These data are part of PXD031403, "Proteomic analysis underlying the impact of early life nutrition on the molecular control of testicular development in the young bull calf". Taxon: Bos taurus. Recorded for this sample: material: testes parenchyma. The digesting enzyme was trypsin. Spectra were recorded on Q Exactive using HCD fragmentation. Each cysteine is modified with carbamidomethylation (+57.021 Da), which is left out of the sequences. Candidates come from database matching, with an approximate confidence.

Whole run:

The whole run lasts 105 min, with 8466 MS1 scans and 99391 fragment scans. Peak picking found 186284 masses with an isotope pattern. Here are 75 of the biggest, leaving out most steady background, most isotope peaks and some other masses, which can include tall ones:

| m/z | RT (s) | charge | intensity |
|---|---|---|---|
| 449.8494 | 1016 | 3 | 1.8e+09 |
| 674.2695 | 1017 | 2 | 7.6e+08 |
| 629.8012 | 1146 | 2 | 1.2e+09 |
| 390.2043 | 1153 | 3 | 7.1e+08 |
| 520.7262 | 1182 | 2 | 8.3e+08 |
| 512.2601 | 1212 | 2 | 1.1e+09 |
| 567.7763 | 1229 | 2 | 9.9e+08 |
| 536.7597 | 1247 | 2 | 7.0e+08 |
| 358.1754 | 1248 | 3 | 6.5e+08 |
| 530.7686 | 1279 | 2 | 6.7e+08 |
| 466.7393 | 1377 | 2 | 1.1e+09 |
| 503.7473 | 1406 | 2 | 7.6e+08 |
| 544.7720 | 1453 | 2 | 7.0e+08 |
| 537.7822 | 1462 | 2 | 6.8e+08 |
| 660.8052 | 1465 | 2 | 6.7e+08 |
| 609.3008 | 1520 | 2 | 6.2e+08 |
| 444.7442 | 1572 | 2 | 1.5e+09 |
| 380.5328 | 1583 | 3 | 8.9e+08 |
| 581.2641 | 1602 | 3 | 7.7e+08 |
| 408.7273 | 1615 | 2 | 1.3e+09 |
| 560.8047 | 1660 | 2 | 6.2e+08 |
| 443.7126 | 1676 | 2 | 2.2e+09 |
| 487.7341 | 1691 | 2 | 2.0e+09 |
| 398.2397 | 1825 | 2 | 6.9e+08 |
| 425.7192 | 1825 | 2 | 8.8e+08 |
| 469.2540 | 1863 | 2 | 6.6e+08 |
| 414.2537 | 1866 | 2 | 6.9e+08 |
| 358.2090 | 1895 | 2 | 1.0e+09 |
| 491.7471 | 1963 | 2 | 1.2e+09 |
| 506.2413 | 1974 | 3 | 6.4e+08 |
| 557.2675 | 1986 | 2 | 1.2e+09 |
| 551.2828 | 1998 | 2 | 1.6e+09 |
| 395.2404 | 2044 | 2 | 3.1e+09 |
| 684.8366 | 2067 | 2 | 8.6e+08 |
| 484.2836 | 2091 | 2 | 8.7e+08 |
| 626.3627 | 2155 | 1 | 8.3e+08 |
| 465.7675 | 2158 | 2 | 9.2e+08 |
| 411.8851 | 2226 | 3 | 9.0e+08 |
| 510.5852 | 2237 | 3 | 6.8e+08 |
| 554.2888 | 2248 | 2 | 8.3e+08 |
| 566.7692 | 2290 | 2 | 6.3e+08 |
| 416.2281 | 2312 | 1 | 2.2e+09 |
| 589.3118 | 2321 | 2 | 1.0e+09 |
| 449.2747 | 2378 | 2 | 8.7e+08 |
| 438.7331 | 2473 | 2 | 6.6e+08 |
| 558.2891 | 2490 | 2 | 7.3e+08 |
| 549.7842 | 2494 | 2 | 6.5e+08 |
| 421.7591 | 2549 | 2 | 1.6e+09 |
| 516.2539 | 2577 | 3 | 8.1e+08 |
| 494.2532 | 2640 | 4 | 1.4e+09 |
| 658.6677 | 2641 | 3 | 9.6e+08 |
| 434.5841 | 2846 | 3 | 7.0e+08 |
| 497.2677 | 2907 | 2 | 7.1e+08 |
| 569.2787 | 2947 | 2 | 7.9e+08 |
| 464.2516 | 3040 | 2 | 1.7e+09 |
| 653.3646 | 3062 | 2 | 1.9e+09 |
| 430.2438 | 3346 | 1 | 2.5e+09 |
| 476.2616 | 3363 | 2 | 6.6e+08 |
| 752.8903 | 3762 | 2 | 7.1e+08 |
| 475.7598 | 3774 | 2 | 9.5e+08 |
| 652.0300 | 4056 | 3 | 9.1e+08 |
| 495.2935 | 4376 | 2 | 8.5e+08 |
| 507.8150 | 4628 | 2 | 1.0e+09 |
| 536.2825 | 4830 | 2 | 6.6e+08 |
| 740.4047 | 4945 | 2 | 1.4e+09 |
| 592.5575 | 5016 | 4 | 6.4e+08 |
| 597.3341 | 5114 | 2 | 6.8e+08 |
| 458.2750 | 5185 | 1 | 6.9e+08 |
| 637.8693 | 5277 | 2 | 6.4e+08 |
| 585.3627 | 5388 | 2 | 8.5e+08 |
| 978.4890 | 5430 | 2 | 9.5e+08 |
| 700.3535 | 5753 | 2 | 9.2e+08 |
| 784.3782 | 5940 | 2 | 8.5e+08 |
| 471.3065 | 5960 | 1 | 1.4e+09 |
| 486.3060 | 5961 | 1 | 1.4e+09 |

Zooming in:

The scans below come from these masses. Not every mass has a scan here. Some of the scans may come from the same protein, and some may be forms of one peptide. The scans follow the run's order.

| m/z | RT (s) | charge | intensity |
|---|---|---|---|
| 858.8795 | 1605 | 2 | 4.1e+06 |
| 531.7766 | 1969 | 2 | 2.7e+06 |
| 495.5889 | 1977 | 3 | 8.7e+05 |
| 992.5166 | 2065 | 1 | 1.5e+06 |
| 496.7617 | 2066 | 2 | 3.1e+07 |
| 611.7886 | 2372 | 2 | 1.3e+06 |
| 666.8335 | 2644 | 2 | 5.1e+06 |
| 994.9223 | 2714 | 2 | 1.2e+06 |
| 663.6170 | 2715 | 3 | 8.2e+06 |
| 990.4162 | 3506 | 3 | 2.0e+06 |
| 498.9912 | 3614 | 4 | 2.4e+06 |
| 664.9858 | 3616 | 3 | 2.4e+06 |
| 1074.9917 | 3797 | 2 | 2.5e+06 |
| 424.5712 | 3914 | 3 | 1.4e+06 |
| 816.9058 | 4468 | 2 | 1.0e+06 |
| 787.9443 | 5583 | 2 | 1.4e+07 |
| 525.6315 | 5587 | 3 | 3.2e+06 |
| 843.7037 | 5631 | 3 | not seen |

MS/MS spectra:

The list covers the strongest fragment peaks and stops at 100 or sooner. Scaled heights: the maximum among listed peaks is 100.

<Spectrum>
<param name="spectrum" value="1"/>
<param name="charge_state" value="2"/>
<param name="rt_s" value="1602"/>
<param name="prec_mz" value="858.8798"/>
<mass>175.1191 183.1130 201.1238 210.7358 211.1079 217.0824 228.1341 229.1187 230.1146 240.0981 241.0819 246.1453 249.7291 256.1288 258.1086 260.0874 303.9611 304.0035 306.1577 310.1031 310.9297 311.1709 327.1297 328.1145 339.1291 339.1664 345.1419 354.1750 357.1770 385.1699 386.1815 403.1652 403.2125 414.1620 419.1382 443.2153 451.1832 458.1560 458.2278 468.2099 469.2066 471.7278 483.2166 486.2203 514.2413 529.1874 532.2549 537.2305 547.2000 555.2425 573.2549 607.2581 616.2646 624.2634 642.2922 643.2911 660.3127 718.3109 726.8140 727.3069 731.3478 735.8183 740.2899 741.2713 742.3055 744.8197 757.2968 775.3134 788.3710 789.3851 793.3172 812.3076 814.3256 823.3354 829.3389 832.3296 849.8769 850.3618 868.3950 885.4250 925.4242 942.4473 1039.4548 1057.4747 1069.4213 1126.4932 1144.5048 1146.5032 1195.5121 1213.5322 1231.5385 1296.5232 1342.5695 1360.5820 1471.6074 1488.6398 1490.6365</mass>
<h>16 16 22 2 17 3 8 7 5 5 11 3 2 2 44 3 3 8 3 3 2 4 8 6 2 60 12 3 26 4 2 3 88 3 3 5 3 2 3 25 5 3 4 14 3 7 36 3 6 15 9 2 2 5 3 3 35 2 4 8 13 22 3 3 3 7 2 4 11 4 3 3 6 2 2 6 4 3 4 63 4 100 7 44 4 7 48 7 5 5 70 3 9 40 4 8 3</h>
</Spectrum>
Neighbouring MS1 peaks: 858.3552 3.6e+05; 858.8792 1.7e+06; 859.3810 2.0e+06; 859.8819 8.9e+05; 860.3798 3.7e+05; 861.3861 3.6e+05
Suggested sequence: EVQESSDGPGAQEPMR, 0.99
Protein: Endoplasmic reticulum resident protein 27 (ERP27, Q32L47)
Fragment matches: 175.1191 (y1), 201.1238 (a2), 211.1079 (b2-H2O), 217.0824 (int(ES)), 228.1341 (int(VQ)), 229.1187 (b2), 230.1146 (int(QE-CO)), 240.0981 (int(QE-H2O)), 258.1086 (int(QE)), 260.0874 (int(SDG)), 306.1577 (y2), 327.1297 (int(DGPG)), 339.1664 (b3-H2O), 345.1419 (int(QES)), 354.1750 (int(PGAQ)), 357.1770 (b3), 386.1815 (y3-NH3), 403.2125 (y3), 419.1382 (int(ESSD)), 443.2153 (y8++), 458.2278 (a4), 468.2099 (b4-H2O), 471.7278 (y9++), 483.2166 (int(PGAQE)), 486.2203 (b4), 514.2413 (y4-H2O), 532.2549 (y4), 555.2425 (b5-H2O), 573.2549 (b5), 643.2911 (y5-NH3), 660.3127 (y5), 731.3478 (y6), 735.8183 (y14-H2O++), 744.8197 (y14++), 757.2968 (b7-H2O), 775.3134 (b7), 788.3710 (y7), 814.3256 (b8-H2O), 832.3296 (b8), 849.8769 (p-H2O++), 850.3618 (p-NH3++), 868.3950 (y8-NH3), 885.4250 (y8), 925.4242 (y9-NH3), 942.4473 (y9), 1039.4548 (y10-H2O), 1057.4747 (y10), 1126.4932 (y11-H2O), 1144.5048 (y11), 1213.5322 (y12-H2O), 1231.5385 (y12), 1296.5232 (b13-H2O), 1342.5695 (y13-H2O), 1360.5820 (y13), 1471.6074 (y14-NH3), 1488.6398 (y14)

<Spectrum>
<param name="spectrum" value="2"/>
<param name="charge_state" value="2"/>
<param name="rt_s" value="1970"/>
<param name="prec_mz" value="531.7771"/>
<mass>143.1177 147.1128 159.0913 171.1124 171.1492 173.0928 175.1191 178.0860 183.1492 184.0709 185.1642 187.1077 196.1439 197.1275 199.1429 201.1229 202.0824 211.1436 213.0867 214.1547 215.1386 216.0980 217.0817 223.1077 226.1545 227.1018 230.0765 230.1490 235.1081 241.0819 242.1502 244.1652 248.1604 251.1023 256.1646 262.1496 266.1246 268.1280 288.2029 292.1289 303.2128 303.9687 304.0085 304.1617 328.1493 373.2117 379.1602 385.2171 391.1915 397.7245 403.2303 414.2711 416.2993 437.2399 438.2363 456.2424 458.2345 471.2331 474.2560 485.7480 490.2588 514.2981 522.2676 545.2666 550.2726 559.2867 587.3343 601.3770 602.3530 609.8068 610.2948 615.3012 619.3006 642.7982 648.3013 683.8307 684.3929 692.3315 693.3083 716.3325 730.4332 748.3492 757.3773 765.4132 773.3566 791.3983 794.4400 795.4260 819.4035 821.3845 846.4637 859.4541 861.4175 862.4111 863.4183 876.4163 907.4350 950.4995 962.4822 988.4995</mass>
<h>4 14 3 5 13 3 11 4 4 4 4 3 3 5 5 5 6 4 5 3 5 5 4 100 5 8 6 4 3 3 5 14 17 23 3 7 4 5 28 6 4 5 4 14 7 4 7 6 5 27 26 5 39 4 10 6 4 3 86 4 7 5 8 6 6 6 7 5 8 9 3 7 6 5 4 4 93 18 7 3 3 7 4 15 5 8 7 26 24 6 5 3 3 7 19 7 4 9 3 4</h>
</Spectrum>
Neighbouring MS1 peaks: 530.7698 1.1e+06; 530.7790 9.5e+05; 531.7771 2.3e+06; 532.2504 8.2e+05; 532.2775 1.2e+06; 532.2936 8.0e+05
Suggested sequence: SYQPLPETK, 0.99
Protein: Receptor expression-enhancing protein (REEP3, A6QQT6)
Fragment matches: 147.1128 (y1), 183.1492 (int(PL-CO)), 211.1436 (int(PL)), 223.1077 (a2), 227.1018 (int(PE)), 230.1490 (y2-H2O), 248.1604 (y2), 251.1023 (b2), 292.1289 (int(YQ)), 328.1493 (int(PET)), 379.1602 (b3), 397.7245 (y7-H2O++), 437.2399 (int(PLPE)), 456.2424 (y4-H2O), 474.2560 (y4), 587.3343 (y5), 684.3929 (y6), 794.4400 (y7-H2O), 795.4260 (y7-NH3)
Likely co-fragmented peptide: GHAYSVTGAEEVESR [z=3] - 175.1191 (y1), 262.1496 (y2), 266.1246 (b3), 391.1915 (y3), 490.2588 (y4), 619.3006 (y5), 716.3325 (b7), 748.3492 (y6), 773.3566 (b8)

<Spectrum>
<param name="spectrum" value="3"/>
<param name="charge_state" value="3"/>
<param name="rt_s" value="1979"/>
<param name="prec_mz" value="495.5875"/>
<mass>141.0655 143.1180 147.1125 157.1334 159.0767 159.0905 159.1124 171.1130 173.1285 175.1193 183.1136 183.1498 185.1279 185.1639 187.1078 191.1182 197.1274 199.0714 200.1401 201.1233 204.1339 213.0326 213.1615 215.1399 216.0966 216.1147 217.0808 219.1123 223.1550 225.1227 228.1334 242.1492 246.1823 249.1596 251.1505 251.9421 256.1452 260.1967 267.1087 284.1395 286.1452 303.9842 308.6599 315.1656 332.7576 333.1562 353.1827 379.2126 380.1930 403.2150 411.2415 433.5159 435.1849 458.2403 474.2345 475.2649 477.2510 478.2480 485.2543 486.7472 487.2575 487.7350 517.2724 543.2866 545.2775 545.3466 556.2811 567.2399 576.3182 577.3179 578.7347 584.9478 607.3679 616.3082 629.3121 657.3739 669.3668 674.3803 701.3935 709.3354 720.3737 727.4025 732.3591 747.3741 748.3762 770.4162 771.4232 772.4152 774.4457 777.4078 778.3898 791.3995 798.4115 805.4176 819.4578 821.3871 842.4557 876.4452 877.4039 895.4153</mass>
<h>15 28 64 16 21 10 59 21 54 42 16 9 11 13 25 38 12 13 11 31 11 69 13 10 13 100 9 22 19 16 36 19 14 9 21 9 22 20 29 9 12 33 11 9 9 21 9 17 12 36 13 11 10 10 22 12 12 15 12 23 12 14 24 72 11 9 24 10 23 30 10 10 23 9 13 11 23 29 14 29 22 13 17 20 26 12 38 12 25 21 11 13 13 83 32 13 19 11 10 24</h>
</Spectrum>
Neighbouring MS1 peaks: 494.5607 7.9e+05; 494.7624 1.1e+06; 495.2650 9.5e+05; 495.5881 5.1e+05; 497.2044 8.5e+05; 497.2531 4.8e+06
Suggested sequence: VQLQM(ox)AELANSHK, 0.90
Protein: Rab GTPase-binding effector protein 2 (RABEP2, A4FUG8)
Fragment matches: 147.1125 (y1), 200.1401 (a2), 228.1334 (b2), 485.2543 (y4), 556.2811 (y5), 616.3082 (b5), 629.3121 (y11++), 669.3668 (y6), 798.4115 (y7)

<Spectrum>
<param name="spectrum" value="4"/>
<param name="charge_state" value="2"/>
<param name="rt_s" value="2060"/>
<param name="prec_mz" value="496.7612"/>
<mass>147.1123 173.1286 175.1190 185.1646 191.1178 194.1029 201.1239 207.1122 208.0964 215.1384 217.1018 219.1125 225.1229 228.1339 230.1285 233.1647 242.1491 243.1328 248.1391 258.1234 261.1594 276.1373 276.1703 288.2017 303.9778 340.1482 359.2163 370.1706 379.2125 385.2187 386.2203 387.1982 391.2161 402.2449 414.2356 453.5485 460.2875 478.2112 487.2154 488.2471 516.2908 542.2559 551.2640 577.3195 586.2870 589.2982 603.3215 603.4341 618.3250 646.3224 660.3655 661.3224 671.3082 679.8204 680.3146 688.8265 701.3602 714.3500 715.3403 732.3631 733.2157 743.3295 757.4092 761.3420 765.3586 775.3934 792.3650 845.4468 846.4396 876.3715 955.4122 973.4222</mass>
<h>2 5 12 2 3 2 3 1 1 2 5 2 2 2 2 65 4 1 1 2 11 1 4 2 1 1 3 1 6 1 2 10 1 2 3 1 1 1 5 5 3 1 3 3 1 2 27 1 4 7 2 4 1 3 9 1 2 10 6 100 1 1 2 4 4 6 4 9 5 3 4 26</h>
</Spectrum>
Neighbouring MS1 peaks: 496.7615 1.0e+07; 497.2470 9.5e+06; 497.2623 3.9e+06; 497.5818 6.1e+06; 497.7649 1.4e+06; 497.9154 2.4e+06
Suggested sequence: FIESNNLR, 0.99
Protein: Endoplasmic reticulum resident protein 27 (ERP27, Q32L47)
Fragment matches: 175.1190 (y1), 215.1384 (int(IE-CO)), 225.1229 (int(IE-H2O)), 228.1339 (int(NL)), 233.1647 (a2), 243.1328 (int(IE)), 261.1594 (b2), 288.2017 (y2), 385.2187 (y3-NH3), 402.2449 (y3), 488.2471 (p-NH3++), 516.2908 (y4), 603.3215 (y5), 714.3500 (y6-H2O), 715.3403 (y6-NH3), 732.3631 (y6), 845.4468 (y7)

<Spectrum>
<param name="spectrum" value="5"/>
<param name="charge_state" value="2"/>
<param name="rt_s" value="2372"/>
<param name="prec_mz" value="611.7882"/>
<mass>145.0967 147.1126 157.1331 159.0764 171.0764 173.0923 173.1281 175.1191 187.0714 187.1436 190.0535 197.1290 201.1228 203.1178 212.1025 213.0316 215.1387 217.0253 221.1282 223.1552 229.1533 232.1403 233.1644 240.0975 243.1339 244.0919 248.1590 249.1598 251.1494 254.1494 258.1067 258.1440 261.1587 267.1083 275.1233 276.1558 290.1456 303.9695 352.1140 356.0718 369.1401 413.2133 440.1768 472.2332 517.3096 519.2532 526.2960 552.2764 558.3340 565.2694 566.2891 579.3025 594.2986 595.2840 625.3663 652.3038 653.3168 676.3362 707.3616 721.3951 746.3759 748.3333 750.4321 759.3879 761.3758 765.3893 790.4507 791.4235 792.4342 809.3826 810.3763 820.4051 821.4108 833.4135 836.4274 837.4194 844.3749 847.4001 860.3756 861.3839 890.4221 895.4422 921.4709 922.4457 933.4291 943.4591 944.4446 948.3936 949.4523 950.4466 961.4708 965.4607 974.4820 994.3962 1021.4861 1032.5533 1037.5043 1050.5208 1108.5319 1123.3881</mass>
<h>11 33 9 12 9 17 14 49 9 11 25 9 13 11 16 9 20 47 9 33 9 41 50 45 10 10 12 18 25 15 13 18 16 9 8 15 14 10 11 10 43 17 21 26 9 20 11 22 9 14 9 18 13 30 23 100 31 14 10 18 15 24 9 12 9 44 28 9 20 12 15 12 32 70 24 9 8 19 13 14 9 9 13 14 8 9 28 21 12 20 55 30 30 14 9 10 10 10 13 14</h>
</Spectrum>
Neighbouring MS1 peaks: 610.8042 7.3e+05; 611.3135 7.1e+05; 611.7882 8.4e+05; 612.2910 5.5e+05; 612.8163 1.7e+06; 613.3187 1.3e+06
Suggested sequence: EQEAISFQDR, 0.99
Protein: Coiled-coil domain containing 91 (CCDC91, A0A3Q1LKF0)
Fragment matches: 175.1191 (y1), 240.0975 (b2-H2O), 258.1067 (b2), 290.1456 (y2), 369.1401 (b3-H2O), 440.1768 (b4-H2O), 565.2694 (y4), 652.3038 (y5), 765.3893 (y6), 836.4274 (y7), 933.4291 (b8), 965.4607 (y8)

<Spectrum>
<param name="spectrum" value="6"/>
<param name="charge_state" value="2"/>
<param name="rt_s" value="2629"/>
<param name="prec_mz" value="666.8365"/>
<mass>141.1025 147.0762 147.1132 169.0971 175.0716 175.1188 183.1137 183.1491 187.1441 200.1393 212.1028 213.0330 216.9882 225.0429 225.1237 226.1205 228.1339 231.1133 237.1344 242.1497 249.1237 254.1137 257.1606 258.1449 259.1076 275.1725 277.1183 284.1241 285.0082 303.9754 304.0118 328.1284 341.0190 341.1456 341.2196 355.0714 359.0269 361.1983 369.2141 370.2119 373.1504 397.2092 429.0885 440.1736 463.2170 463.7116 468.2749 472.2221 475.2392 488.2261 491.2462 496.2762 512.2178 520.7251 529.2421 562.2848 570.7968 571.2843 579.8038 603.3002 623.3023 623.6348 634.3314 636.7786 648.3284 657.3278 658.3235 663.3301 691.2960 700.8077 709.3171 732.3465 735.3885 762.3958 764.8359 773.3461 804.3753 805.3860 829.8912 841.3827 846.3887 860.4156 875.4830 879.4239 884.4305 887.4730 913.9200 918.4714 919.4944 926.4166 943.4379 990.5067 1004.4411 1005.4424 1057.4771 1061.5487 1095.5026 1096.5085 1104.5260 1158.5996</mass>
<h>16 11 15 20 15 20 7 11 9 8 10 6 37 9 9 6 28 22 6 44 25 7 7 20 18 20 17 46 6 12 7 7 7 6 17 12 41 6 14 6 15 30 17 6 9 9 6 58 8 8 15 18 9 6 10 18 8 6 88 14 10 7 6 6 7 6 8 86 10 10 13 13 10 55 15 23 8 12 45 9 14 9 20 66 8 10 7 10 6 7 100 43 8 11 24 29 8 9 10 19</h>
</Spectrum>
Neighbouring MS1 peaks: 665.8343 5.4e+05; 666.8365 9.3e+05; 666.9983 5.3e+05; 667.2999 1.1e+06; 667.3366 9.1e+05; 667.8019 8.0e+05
Suggested sequence: SSPADLVTATDQK, 0.99
Protein: Inositol monophosphatase 1 (IMPA1, P20456)
Fragment matches: 147.0762 (a2), 147.1132 (y1), 175.0716 (b2), 254.1137 (b3-H2O), 257.1606 (y2-H2O), 258.1449 (y2-NH3), 275.1725 (y2), 284.1241 (int(PAD)), 397.2092 (int(PADL)), 440.1736 (b5-H2O), 491.2462 (y4), 496.2762 (int(PADLV)), 562.2848 (y5), 570.7968 (y11-H2O++), 579.8038 (y11++), 658.3235 (p-NH3++), 663.3301 (y6), 762.3958 (y7), 875.4830 (y8), 990.5067 (y9), 1061.5487 (y10), 1158.5996 (y11)
Likely co-fragmented peptide: EFNPNEQNWR [z=2] - 175.1188 (y1), 277.1183 (b2), 361.1983 (y2), 475.2392 (y3), 603.3002 (y4), 732.3465 (y5), 846.3887 (y6), 943.4379 (y7), 1057.4771 (y8)

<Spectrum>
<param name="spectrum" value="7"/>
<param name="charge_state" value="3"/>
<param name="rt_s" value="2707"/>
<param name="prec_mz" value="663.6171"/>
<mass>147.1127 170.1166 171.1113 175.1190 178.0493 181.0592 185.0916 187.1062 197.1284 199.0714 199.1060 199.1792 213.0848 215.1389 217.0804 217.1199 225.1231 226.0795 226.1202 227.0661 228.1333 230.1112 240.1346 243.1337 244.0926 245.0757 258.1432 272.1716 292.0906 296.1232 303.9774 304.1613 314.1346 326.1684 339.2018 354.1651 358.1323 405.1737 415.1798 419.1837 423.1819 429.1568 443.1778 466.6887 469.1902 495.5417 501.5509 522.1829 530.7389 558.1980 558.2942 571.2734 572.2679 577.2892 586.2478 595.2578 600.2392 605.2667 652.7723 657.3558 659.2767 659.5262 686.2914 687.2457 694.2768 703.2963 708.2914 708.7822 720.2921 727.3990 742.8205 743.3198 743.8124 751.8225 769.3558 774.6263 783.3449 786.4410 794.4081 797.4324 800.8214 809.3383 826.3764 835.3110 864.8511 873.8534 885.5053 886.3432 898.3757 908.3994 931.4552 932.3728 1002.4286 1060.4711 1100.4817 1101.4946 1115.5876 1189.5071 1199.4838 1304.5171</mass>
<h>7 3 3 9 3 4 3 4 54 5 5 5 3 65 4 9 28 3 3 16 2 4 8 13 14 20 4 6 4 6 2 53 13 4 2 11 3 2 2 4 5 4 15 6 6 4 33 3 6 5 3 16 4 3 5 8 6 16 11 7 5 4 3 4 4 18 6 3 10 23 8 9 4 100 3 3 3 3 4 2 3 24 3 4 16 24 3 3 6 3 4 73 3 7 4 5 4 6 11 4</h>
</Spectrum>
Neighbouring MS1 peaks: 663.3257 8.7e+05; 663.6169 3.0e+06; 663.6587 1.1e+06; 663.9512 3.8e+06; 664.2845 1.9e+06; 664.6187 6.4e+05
Suggested sequence: EIEDPTDEKPDDWDER, 0.99
Protein: Calmegin (CLGN, Q3SYT6)
Fragment matches: 171.1113 (int(PT-CO)), 175.1190 (y1), 185.0916 (int(DP-CO)), 199.0714 (int(TD-H2O)), 199.1060 (int(PT)), 213.0848 (int(DP)), 215.1389 (a2), 217.0804 (int(TD)), 225.1231 (b2-H2O), 227.0661 (int(ED-H2O)), 240.1346 (int(EK-H2O)), 243.1337 (b2), 245.0757 (int(ED)), 258.1432 (int(EK)), 296.1232 (int(DPT-H2O)), 304.1613 (y2), 314.1346 (int(DPT)), 354.1651 (b3-H2O), 419.1837 (y3), 443.1778 (int(EDPT)), 466.6887 (y7++), 469.1902 (b4-H2O), 530.7389 (y8++), 571.2734 (int(PTDEK)), 586.2478 (y9-H2O++), 595.2578 (y9++), 605.2667 (y4), 652.7723 (y10++), 703.2963 (y11++), 720.2921 (y5), 742.8205 (y12-H2O++), 743.3198 (y12-H2O++ M+1), 751.8225 (y12++), 800.8214 (y13-NH3++), 809.3383 (y13++), 835.3110 (y6), 864.8511 (y14-H2O++), 873.8534 (y14++), 932.3728 (y7), 1060.4711 (y8), 1189.5071 (y9)

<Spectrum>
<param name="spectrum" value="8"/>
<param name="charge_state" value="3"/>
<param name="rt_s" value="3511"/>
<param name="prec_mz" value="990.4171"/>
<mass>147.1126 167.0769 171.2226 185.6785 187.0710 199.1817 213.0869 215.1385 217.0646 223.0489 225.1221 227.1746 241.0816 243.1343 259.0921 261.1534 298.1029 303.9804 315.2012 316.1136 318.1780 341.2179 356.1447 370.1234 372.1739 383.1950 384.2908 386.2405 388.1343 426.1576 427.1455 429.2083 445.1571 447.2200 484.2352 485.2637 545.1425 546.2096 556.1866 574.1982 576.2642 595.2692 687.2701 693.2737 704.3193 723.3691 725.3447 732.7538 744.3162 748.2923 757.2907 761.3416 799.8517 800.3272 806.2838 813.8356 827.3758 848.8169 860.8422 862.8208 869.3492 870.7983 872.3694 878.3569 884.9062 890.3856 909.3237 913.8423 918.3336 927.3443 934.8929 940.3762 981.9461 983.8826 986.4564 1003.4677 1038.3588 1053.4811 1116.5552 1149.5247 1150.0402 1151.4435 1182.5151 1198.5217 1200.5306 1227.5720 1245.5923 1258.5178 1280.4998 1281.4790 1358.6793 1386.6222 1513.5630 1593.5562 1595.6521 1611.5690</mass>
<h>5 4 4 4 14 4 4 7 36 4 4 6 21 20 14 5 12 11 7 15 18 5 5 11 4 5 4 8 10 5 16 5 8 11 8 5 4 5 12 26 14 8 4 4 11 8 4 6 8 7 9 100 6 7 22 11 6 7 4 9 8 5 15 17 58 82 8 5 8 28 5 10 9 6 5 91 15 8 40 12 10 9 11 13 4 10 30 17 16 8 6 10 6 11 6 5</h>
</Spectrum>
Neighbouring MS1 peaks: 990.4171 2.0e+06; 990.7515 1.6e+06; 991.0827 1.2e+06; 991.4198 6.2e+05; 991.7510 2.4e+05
Suggested sequence: EEEGEPEEKS(ph)EEEIEIIEGQEEGNK, 0.90
Protein: Calmegin (CLGN, Q3SYT6)
Fragment matches: 147.1126 (y1), 187.0710 (int(EG)), 199.1817 (int(II-CO)), 215.1385 (int(EI-CO)), 225.1221 (int(EI-H2O)), 227.1746 (int(II)), 241.0816 (b2-H2O), 243.1343 (int(EI)), 259.0921 (b2), 261.1534 (y2), 298.1029 (int(EEG-H2O)), 316.1136 (int(EEG)), 318.1780 (y3), 356.1447 (int(EPE)), 370.1234 (b3-H2O), 372.1739 (y7-H2O++), 388.1343 (b3), 427.1455 (b4-H2O), 429.2083 (y4-H2O), 445.1571 (b4), 447.2200 (y4), 485.2637 (int(EIEI)), 556.1866 (b5-H2O), 574.1982 (b5), 576.2642 (y5), 704.3193 (y6), 732.7538 (b12-H2O++), 744.3162 (y7-NH3), 757.2907 (b13-H3PO4++), 761.3416 (y7), 806.2838 (b13++), 813.8356 (b14-H3PO4++), 862.8208 (b14++), 872.3694 (y8-H2O), 878.3569 (b15-H3PO4++), 890.3856 (y8), 918.3336 (b15-H2O++), 927.3443 (b15++), 934.8929 (b16-H3PO4++), 983.8826 (b16++), 1003.4677 (y9), 1116.5552 (y10), 1149.5247 (y20-H3PO4++), 1198.5217 (y20++), 1227.5720 (y11-H2O), 1245.5923 (y11), 1358.6793 (y12), 1593.5562 (b13-H2O), 1611.5690 (b13)

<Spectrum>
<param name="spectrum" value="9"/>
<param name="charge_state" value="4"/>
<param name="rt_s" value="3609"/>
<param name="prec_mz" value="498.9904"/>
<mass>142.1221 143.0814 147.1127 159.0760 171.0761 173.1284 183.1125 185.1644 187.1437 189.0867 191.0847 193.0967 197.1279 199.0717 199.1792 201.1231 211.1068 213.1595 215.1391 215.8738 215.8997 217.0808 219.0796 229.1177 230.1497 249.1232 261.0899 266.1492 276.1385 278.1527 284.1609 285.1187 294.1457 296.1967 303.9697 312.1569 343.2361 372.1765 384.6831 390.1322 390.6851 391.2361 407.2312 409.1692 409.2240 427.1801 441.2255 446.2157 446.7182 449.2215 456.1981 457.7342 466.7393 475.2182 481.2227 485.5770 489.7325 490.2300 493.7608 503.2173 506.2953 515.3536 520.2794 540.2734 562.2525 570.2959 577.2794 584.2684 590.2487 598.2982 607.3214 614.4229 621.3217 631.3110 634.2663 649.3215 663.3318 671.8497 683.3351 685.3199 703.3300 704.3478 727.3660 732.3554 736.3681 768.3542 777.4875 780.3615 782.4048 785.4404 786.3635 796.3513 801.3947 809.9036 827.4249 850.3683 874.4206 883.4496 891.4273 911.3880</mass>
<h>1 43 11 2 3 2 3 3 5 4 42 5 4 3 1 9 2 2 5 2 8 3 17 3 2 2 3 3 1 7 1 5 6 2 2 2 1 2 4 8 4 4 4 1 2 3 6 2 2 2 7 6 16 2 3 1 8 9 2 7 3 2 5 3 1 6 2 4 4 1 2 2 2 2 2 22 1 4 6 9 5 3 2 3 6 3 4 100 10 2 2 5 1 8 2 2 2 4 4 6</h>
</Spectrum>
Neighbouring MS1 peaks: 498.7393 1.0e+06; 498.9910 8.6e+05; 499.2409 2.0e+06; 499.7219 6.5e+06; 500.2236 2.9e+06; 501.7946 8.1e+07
Suggested sequence: ASSEFEENLHRFQEAAK, 0.90
Protein: Endoplasmic reticulum resident protein 27 (ERP27, Q32L47)
Fragment matches: 147.1127 (y1), 159.0760 (b2), 201.1231 (y2-NH3), 493.7608 (y8++), 540.2734 (y13+++), 607.3214 (y10++), 663.3318 (y11-NH3++), 671.8497 (y11++), 727.3660 (y12-H2O++), 736.3681 (y12++), 801.3947 (y13-NH3++), 809.9036 (y13++), 874.4206 (y14++)
Likely co-fragmented peptide: SMMEEIMK [z=2] - 219.0796 (b2), 278.1527 (y2), 391.2361 (y3), 520.2794 (y4), 649.3215 (y5), 780.3615 (y6)

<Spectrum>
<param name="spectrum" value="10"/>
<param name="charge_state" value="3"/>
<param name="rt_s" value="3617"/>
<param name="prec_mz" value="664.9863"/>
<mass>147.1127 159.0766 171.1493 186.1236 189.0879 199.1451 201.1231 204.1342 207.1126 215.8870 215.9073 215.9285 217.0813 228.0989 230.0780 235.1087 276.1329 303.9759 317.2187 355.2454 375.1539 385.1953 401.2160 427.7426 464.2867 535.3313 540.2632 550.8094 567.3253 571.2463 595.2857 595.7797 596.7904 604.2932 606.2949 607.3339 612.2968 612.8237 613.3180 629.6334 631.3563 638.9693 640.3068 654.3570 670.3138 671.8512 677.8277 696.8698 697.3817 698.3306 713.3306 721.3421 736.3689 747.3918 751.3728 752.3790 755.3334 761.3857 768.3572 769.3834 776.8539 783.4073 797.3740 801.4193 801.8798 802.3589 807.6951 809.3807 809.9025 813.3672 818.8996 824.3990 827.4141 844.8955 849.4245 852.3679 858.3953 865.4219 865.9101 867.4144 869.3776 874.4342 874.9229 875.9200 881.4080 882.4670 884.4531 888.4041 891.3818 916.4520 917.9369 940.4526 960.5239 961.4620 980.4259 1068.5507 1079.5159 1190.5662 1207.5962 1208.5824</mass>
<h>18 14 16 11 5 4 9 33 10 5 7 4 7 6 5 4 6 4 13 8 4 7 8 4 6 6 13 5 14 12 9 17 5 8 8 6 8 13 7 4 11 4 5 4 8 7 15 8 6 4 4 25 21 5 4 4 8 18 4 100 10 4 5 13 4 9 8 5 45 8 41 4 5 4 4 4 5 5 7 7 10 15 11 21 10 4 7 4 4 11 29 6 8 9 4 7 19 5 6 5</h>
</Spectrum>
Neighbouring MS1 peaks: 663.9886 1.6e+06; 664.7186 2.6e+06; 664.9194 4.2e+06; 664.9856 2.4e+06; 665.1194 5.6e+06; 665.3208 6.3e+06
The same neutral mass as scan 9, at another charge and at about the same time. The peaks in common include scan 9's b2, y1, y10++, y11++, y12++, y13++ and y14++.
Suggested sequence: ASSEFEENLHRFQEAAK, 0.99
Protein: Endoplasmic reticulum resident protein 27 (ERP27, Q32L47)
Fragment matches: 147.1127 (y1), 159.0766 (b2), 201.1231 (y2-NH3), 228.0989 (b3-H2O), 375.1539 (b4), 607.3339 (y10++), 612.2968 (y15+++), 671.8512 (y11++), 736.3689 (y12++), 809.9025 (y13++), 865.4219 (y14-H2O++), 865.9101 (y14-NH3++), 874.4342 (y14++), 888.4041 (b15++), 917.9369 (y15++), 961.4620 (y16++)

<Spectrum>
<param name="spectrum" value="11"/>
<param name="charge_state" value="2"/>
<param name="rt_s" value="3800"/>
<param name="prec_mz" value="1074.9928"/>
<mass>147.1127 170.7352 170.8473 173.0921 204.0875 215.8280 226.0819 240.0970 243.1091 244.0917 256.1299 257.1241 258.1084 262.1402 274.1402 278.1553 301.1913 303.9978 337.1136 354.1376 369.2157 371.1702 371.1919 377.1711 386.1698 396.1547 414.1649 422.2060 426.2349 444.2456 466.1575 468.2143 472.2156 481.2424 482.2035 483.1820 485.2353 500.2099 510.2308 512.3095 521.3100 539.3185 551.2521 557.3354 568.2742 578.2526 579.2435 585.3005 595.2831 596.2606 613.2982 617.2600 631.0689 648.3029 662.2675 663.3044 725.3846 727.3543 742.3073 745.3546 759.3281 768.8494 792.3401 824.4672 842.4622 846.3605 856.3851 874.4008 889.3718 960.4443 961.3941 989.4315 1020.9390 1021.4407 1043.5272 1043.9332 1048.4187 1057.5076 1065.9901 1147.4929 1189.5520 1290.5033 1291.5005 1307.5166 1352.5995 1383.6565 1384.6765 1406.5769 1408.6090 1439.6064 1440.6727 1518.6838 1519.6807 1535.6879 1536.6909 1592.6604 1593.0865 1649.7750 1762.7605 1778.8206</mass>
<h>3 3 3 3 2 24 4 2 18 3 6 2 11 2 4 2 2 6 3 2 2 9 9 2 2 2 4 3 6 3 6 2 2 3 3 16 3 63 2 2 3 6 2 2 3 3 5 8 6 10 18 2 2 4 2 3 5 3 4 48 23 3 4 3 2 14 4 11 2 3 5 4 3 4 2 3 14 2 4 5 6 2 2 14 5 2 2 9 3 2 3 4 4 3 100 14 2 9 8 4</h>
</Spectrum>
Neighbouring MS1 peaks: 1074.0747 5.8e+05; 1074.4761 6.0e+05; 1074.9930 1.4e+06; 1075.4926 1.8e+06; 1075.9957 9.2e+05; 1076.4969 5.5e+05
Suggested sequence: NQQEIPSYLSDEPPEGSMK, 0.99
Protein: Transmembrane protein 263 (TMEM263, Q3SYV1)
Fragment matches: 147.1127 (y1), 226.0819 (b2-NH3), 240.0970 (int(QE-H2O)), 243.1091 (b2), 257.1241 (int(QQ)), 258.1084 (int(QE)), 278.1553 (y2), 354.1376 (b3-NH3), 371.1702 (b3), 371.1919 (int(QEI)), 386.1698 (int(QQE)), 422.2060 (y4), 472.2156 (a4), 482.2035 (b4-H2O), 483.1820 (b4-NH3), 500.2099 (b4), 551.2521 (y5), 585.3005 (a5), 595.2831 (y11++), 596.2606 (b5-NH3), 613.2982 (b5), 648.3029 (y6), 663.3044 (int(PSYLSD)), 727.3543 (y7-H2O), 745.3546 (y7), 768.8494 (y14++), 856.3851 (y8-H2O), 874.4008 (y8), 960.4443 (b8), 989.4315 (y9), 1065.9901 (p-H2O++), 1189.5520 (y11), 1352.5995 (y12), 1518.6838 (y14-H2O), 1519.6807 (y14-NH3), 1536.6909 (y14), 1649.7750 (y15), 1778.8206 (y16)

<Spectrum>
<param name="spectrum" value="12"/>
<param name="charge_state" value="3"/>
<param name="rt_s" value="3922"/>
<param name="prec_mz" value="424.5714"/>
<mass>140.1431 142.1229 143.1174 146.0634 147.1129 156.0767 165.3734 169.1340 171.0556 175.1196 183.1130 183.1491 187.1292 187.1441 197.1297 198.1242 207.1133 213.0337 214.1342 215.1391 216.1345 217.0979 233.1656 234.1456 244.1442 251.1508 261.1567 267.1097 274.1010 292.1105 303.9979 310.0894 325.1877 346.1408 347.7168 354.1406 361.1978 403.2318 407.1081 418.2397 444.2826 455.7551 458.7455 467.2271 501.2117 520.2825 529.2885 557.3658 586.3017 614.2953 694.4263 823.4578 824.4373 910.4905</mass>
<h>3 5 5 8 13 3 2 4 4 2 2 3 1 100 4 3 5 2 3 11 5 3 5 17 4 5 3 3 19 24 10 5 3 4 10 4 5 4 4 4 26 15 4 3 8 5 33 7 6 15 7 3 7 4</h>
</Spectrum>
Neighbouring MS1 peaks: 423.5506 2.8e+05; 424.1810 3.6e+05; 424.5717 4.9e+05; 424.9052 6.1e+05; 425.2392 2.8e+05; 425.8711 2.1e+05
Suggested sequence: TIFSEHLPLSK, 0.99
Protein: Exosome complex exonuclease RRP44 (DIS3, F1N1R4)
Fragment matches: 147.1129 (y1), 187.1441 (a2), 197.1297 (b2-H2O), 214.1342 (y4-NH3++), 215.1391 (b2), 216.1345 (y2-H2O), 234.1456 (y2), 251.1508 (int(HL)), 267.1097 (int(EH)), 347.7168 (y6++), 354.1406 (int(SEH)), 403.2318 (y7-H2O++), 444.2826 (y4), 455.7551 (y8++), 467.2271 (int(SEHL)), 501.2117 (int(FSEH)), 520.2825 (y9-H2O++), 529.2885 (y9++), 557.3658 (y5), 694.4263 (y6)

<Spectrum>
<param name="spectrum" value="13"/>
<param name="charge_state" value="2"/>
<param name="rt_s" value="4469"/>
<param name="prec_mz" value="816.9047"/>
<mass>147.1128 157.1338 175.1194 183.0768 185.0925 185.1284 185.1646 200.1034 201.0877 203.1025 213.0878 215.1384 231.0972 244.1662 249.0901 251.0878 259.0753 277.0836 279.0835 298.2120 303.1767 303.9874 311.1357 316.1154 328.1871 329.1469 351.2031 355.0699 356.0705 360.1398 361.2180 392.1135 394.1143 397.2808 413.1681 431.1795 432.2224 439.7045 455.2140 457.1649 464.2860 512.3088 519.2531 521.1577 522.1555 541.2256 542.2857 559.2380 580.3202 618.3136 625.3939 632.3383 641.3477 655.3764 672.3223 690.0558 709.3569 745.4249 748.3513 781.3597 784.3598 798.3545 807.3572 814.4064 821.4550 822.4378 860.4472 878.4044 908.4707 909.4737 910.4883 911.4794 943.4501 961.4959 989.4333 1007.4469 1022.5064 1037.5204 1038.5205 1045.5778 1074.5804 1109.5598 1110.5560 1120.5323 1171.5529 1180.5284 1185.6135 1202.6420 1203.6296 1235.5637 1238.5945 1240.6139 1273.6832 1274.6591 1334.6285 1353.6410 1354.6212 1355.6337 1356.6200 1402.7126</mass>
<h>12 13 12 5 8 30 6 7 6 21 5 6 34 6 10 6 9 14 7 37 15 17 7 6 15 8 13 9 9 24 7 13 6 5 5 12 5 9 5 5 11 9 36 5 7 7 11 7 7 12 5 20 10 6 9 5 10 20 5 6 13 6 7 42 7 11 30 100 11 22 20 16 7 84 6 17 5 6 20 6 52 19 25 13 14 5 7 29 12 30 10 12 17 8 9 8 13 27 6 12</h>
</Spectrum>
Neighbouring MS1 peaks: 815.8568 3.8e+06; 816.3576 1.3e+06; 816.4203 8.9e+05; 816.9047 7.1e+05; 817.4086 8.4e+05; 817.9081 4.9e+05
Suggested sequence: TEEAQLTDLLSEQR, 0.99
Protein: Rab GTPase-binding effector protein 2 (RABEP2, A4FUG8)
Fragment matches: 175.1194 (y1), 203.1025 (a2), 213.0878 (b2-H2O), 231.0972 (b2), 303.1767 (y2), 311.1357 (int(EAQ-H2O)), 329.1469 (int(EAQ)), 360.1398 (b3), 413.1681 (b4-H2O), 431.1795 (b4), 432.2224 (y3), 519.2531 (y4), 541.2256 (b5-H2O), 559.2380 (b5), 632.3383 (y5), 672.3223 (b6), 745.4249 (y6), 860.4472 (y7), 961.4959 (y8), 1074.5804 (y9), 1185.6135 (y10-NH3), 1202.6420 (y10), 1273.6832 (y11), 1402.7126 (y12)

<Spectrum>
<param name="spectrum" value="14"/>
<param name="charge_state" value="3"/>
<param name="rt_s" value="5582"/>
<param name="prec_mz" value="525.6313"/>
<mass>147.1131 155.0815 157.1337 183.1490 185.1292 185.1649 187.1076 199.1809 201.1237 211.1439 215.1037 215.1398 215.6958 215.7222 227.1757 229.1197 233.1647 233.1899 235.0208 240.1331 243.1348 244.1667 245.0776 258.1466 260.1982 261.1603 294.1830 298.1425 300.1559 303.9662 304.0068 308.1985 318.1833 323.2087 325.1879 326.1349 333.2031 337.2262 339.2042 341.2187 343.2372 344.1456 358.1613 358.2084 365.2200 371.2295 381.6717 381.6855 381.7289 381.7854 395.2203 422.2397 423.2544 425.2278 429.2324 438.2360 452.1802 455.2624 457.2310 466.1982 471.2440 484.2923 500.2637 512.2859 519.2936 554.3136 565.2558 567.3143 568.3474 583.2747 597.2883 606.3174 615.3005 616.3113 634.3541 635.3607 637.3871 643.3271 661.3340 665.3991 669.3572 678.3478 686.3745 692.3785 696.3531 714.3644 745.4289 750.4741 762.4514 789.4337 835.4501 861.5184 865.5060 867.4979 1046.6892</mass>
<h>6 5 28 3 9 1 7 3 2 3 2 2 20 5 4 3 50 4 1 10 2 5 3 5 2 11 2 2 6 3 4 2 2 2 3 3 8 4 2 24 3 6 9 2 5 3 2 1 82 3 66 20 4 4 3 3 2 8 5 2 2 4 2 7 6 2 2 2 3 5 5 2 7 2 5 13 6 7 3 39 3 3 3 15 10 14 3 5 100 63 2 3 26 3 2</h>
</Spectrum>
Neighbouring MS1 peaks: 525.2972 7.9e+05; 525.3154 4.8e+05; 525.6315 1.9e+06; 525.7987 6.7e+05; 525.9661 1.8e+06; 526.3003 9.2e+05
Suggested sequence: GSLLEDVVPPINPPK, 0.99
Protein: Calmegin (CLGN, Q3SYT6)
Fragment matches: 147.1131 (y1), 240.1331 (b3-H2O), 244.1667 (y2), 258.1466 (b3), 294.1830 (int(VPP)), 308.1985 (int(PPI)), 323.2087 (y3-H2O), 325.1879 (int(PIN)), 326.1349 (int(EDV-H2O)), 333.2031 (y6++), 341.2187 (y3), 343.2372 (a4), 344.1456 (int(EDV)), 358.1613 (int(LED)), 371.2295 (b4), 381.7289 (y7++), 422.2397 (int(PPIN)), 438.2360 (y4-NH3), 455.2624 (y4), 457.2310 (int(LEDV)), 471.2440 (int(LLED)), 519.2936 (int(PPINP)), 568.3474 (y5), 597.2883 (b6-H2O), 615.3005 (b6), 665.3991 (y6), 686.3745 (a7), 696.3531 (b7-H2O), 714.3644 (b7), 745.4289 (y7-NH3), 762.4514 (y7), 861.5184 (y8)
Likely co-fragmented peptide: FLPGPLFMK [z=2] - 261.1603 (b2), 512.2859 (b5), 635.3607 (y5), 692.3785 (y6), 789.4337 (y7)

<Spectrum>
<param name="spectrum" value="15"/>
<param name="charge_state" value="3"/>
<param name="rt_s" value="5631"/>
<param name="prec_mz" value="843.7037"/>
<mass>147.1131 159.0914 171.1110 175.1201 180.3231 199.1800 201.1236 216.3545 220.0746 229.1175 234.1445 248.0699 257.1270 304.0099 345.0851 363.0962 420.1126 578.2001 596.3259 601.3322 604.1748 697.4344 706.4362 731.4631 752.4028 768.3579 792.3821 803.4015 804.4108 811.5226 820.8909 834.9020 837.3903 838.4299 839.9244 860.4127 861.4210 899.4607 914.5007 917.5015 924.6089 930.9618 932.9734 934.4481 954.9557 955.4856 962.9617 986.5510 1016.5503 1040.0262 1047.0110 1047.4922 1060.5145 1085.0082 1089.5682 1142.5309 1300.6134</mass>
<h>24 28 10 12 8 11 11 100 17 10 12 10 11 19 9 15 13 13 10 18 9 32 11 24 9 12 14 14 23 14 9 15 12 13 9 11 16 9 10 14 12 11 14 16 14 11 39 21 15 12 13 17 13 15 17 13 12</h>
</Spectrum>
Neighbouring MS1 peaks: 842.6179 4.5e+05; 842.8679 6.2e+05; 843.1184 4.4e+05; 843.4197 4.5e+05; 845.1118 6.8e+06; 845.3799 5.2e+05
Suggested sequence: no confident match

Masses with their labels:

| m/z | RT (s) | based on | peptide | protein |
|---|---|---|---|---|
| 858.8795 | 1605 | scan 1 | EVQESSDGPGAQEPMR | ERP27 |
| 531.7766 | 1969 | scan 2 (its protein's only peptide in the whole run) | SYQPLPETK | REEP3 (rests on one peptide) |
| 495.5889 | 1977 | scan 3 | VQLQM(ox)AELANSHK | RABEP2 |
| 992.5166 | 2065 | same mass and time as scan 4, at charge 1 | FIESNNLR | ERP27 |
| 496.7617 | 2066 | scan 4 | FIESNNLR | ERP27 |
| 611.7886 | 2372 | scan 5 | EQEAISFQDR | CCDC91 |
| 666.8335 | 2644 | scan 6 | SSPADLVTATDQK | IMPA1 |
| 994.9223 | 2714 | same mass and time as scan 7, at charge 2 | EIEDPTDEKPDDWDER | CLGN |
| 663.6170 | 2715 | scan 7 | EIEDPTDEKPDDWDER | CLGN |
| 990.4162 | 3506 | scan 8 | EEEGEPEEKS(ph)EEEIEIIEGQEEGNK | CLGN |
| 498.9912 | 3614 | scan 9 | ASSEFEENLHRFQEAAK | ERP27 |
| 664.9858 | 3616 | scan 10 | ASSEFEENLHRFQEAAK | ERP27 |
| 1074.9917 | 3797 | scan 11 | NQQEIPSYLSDEPPEGSMK | TMEM263 |
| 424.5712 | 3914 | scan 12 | TIFSEHLPLSK | DIS3 |
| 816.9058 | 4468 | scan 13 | TEEAQLTDLLSEQR | RABEP2 |
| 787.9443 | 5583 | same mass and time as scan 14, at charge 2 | GSLLEDVVPPINPPK | CLGN |
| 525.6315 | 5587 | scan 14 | GSLLEDVVPPINPPK | CLGN |
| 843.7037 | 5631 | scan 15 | no label | - |

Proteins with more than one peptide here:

- Scans 1, 4, 9 and 10: 3 peptides of Endoplasmic reticulum resident protein 27 (ERP27, Q32L47). These scans cover residues 26-41, 134-141 and 170-186 of its 272 residues.
- Scans 3 and 13: 2 peptides of Rab GTPase-binding effector protein 2 (RABEP2, A4FUG8). These scans cover residues 357-369 and 511-524 of its 585 residues.
- Scans 7, 8 and 14: 3 peptides of Calmegin (CLGN, Q3SYT6). These scans cover residues 247-277 and 547-571 of its 606 residues.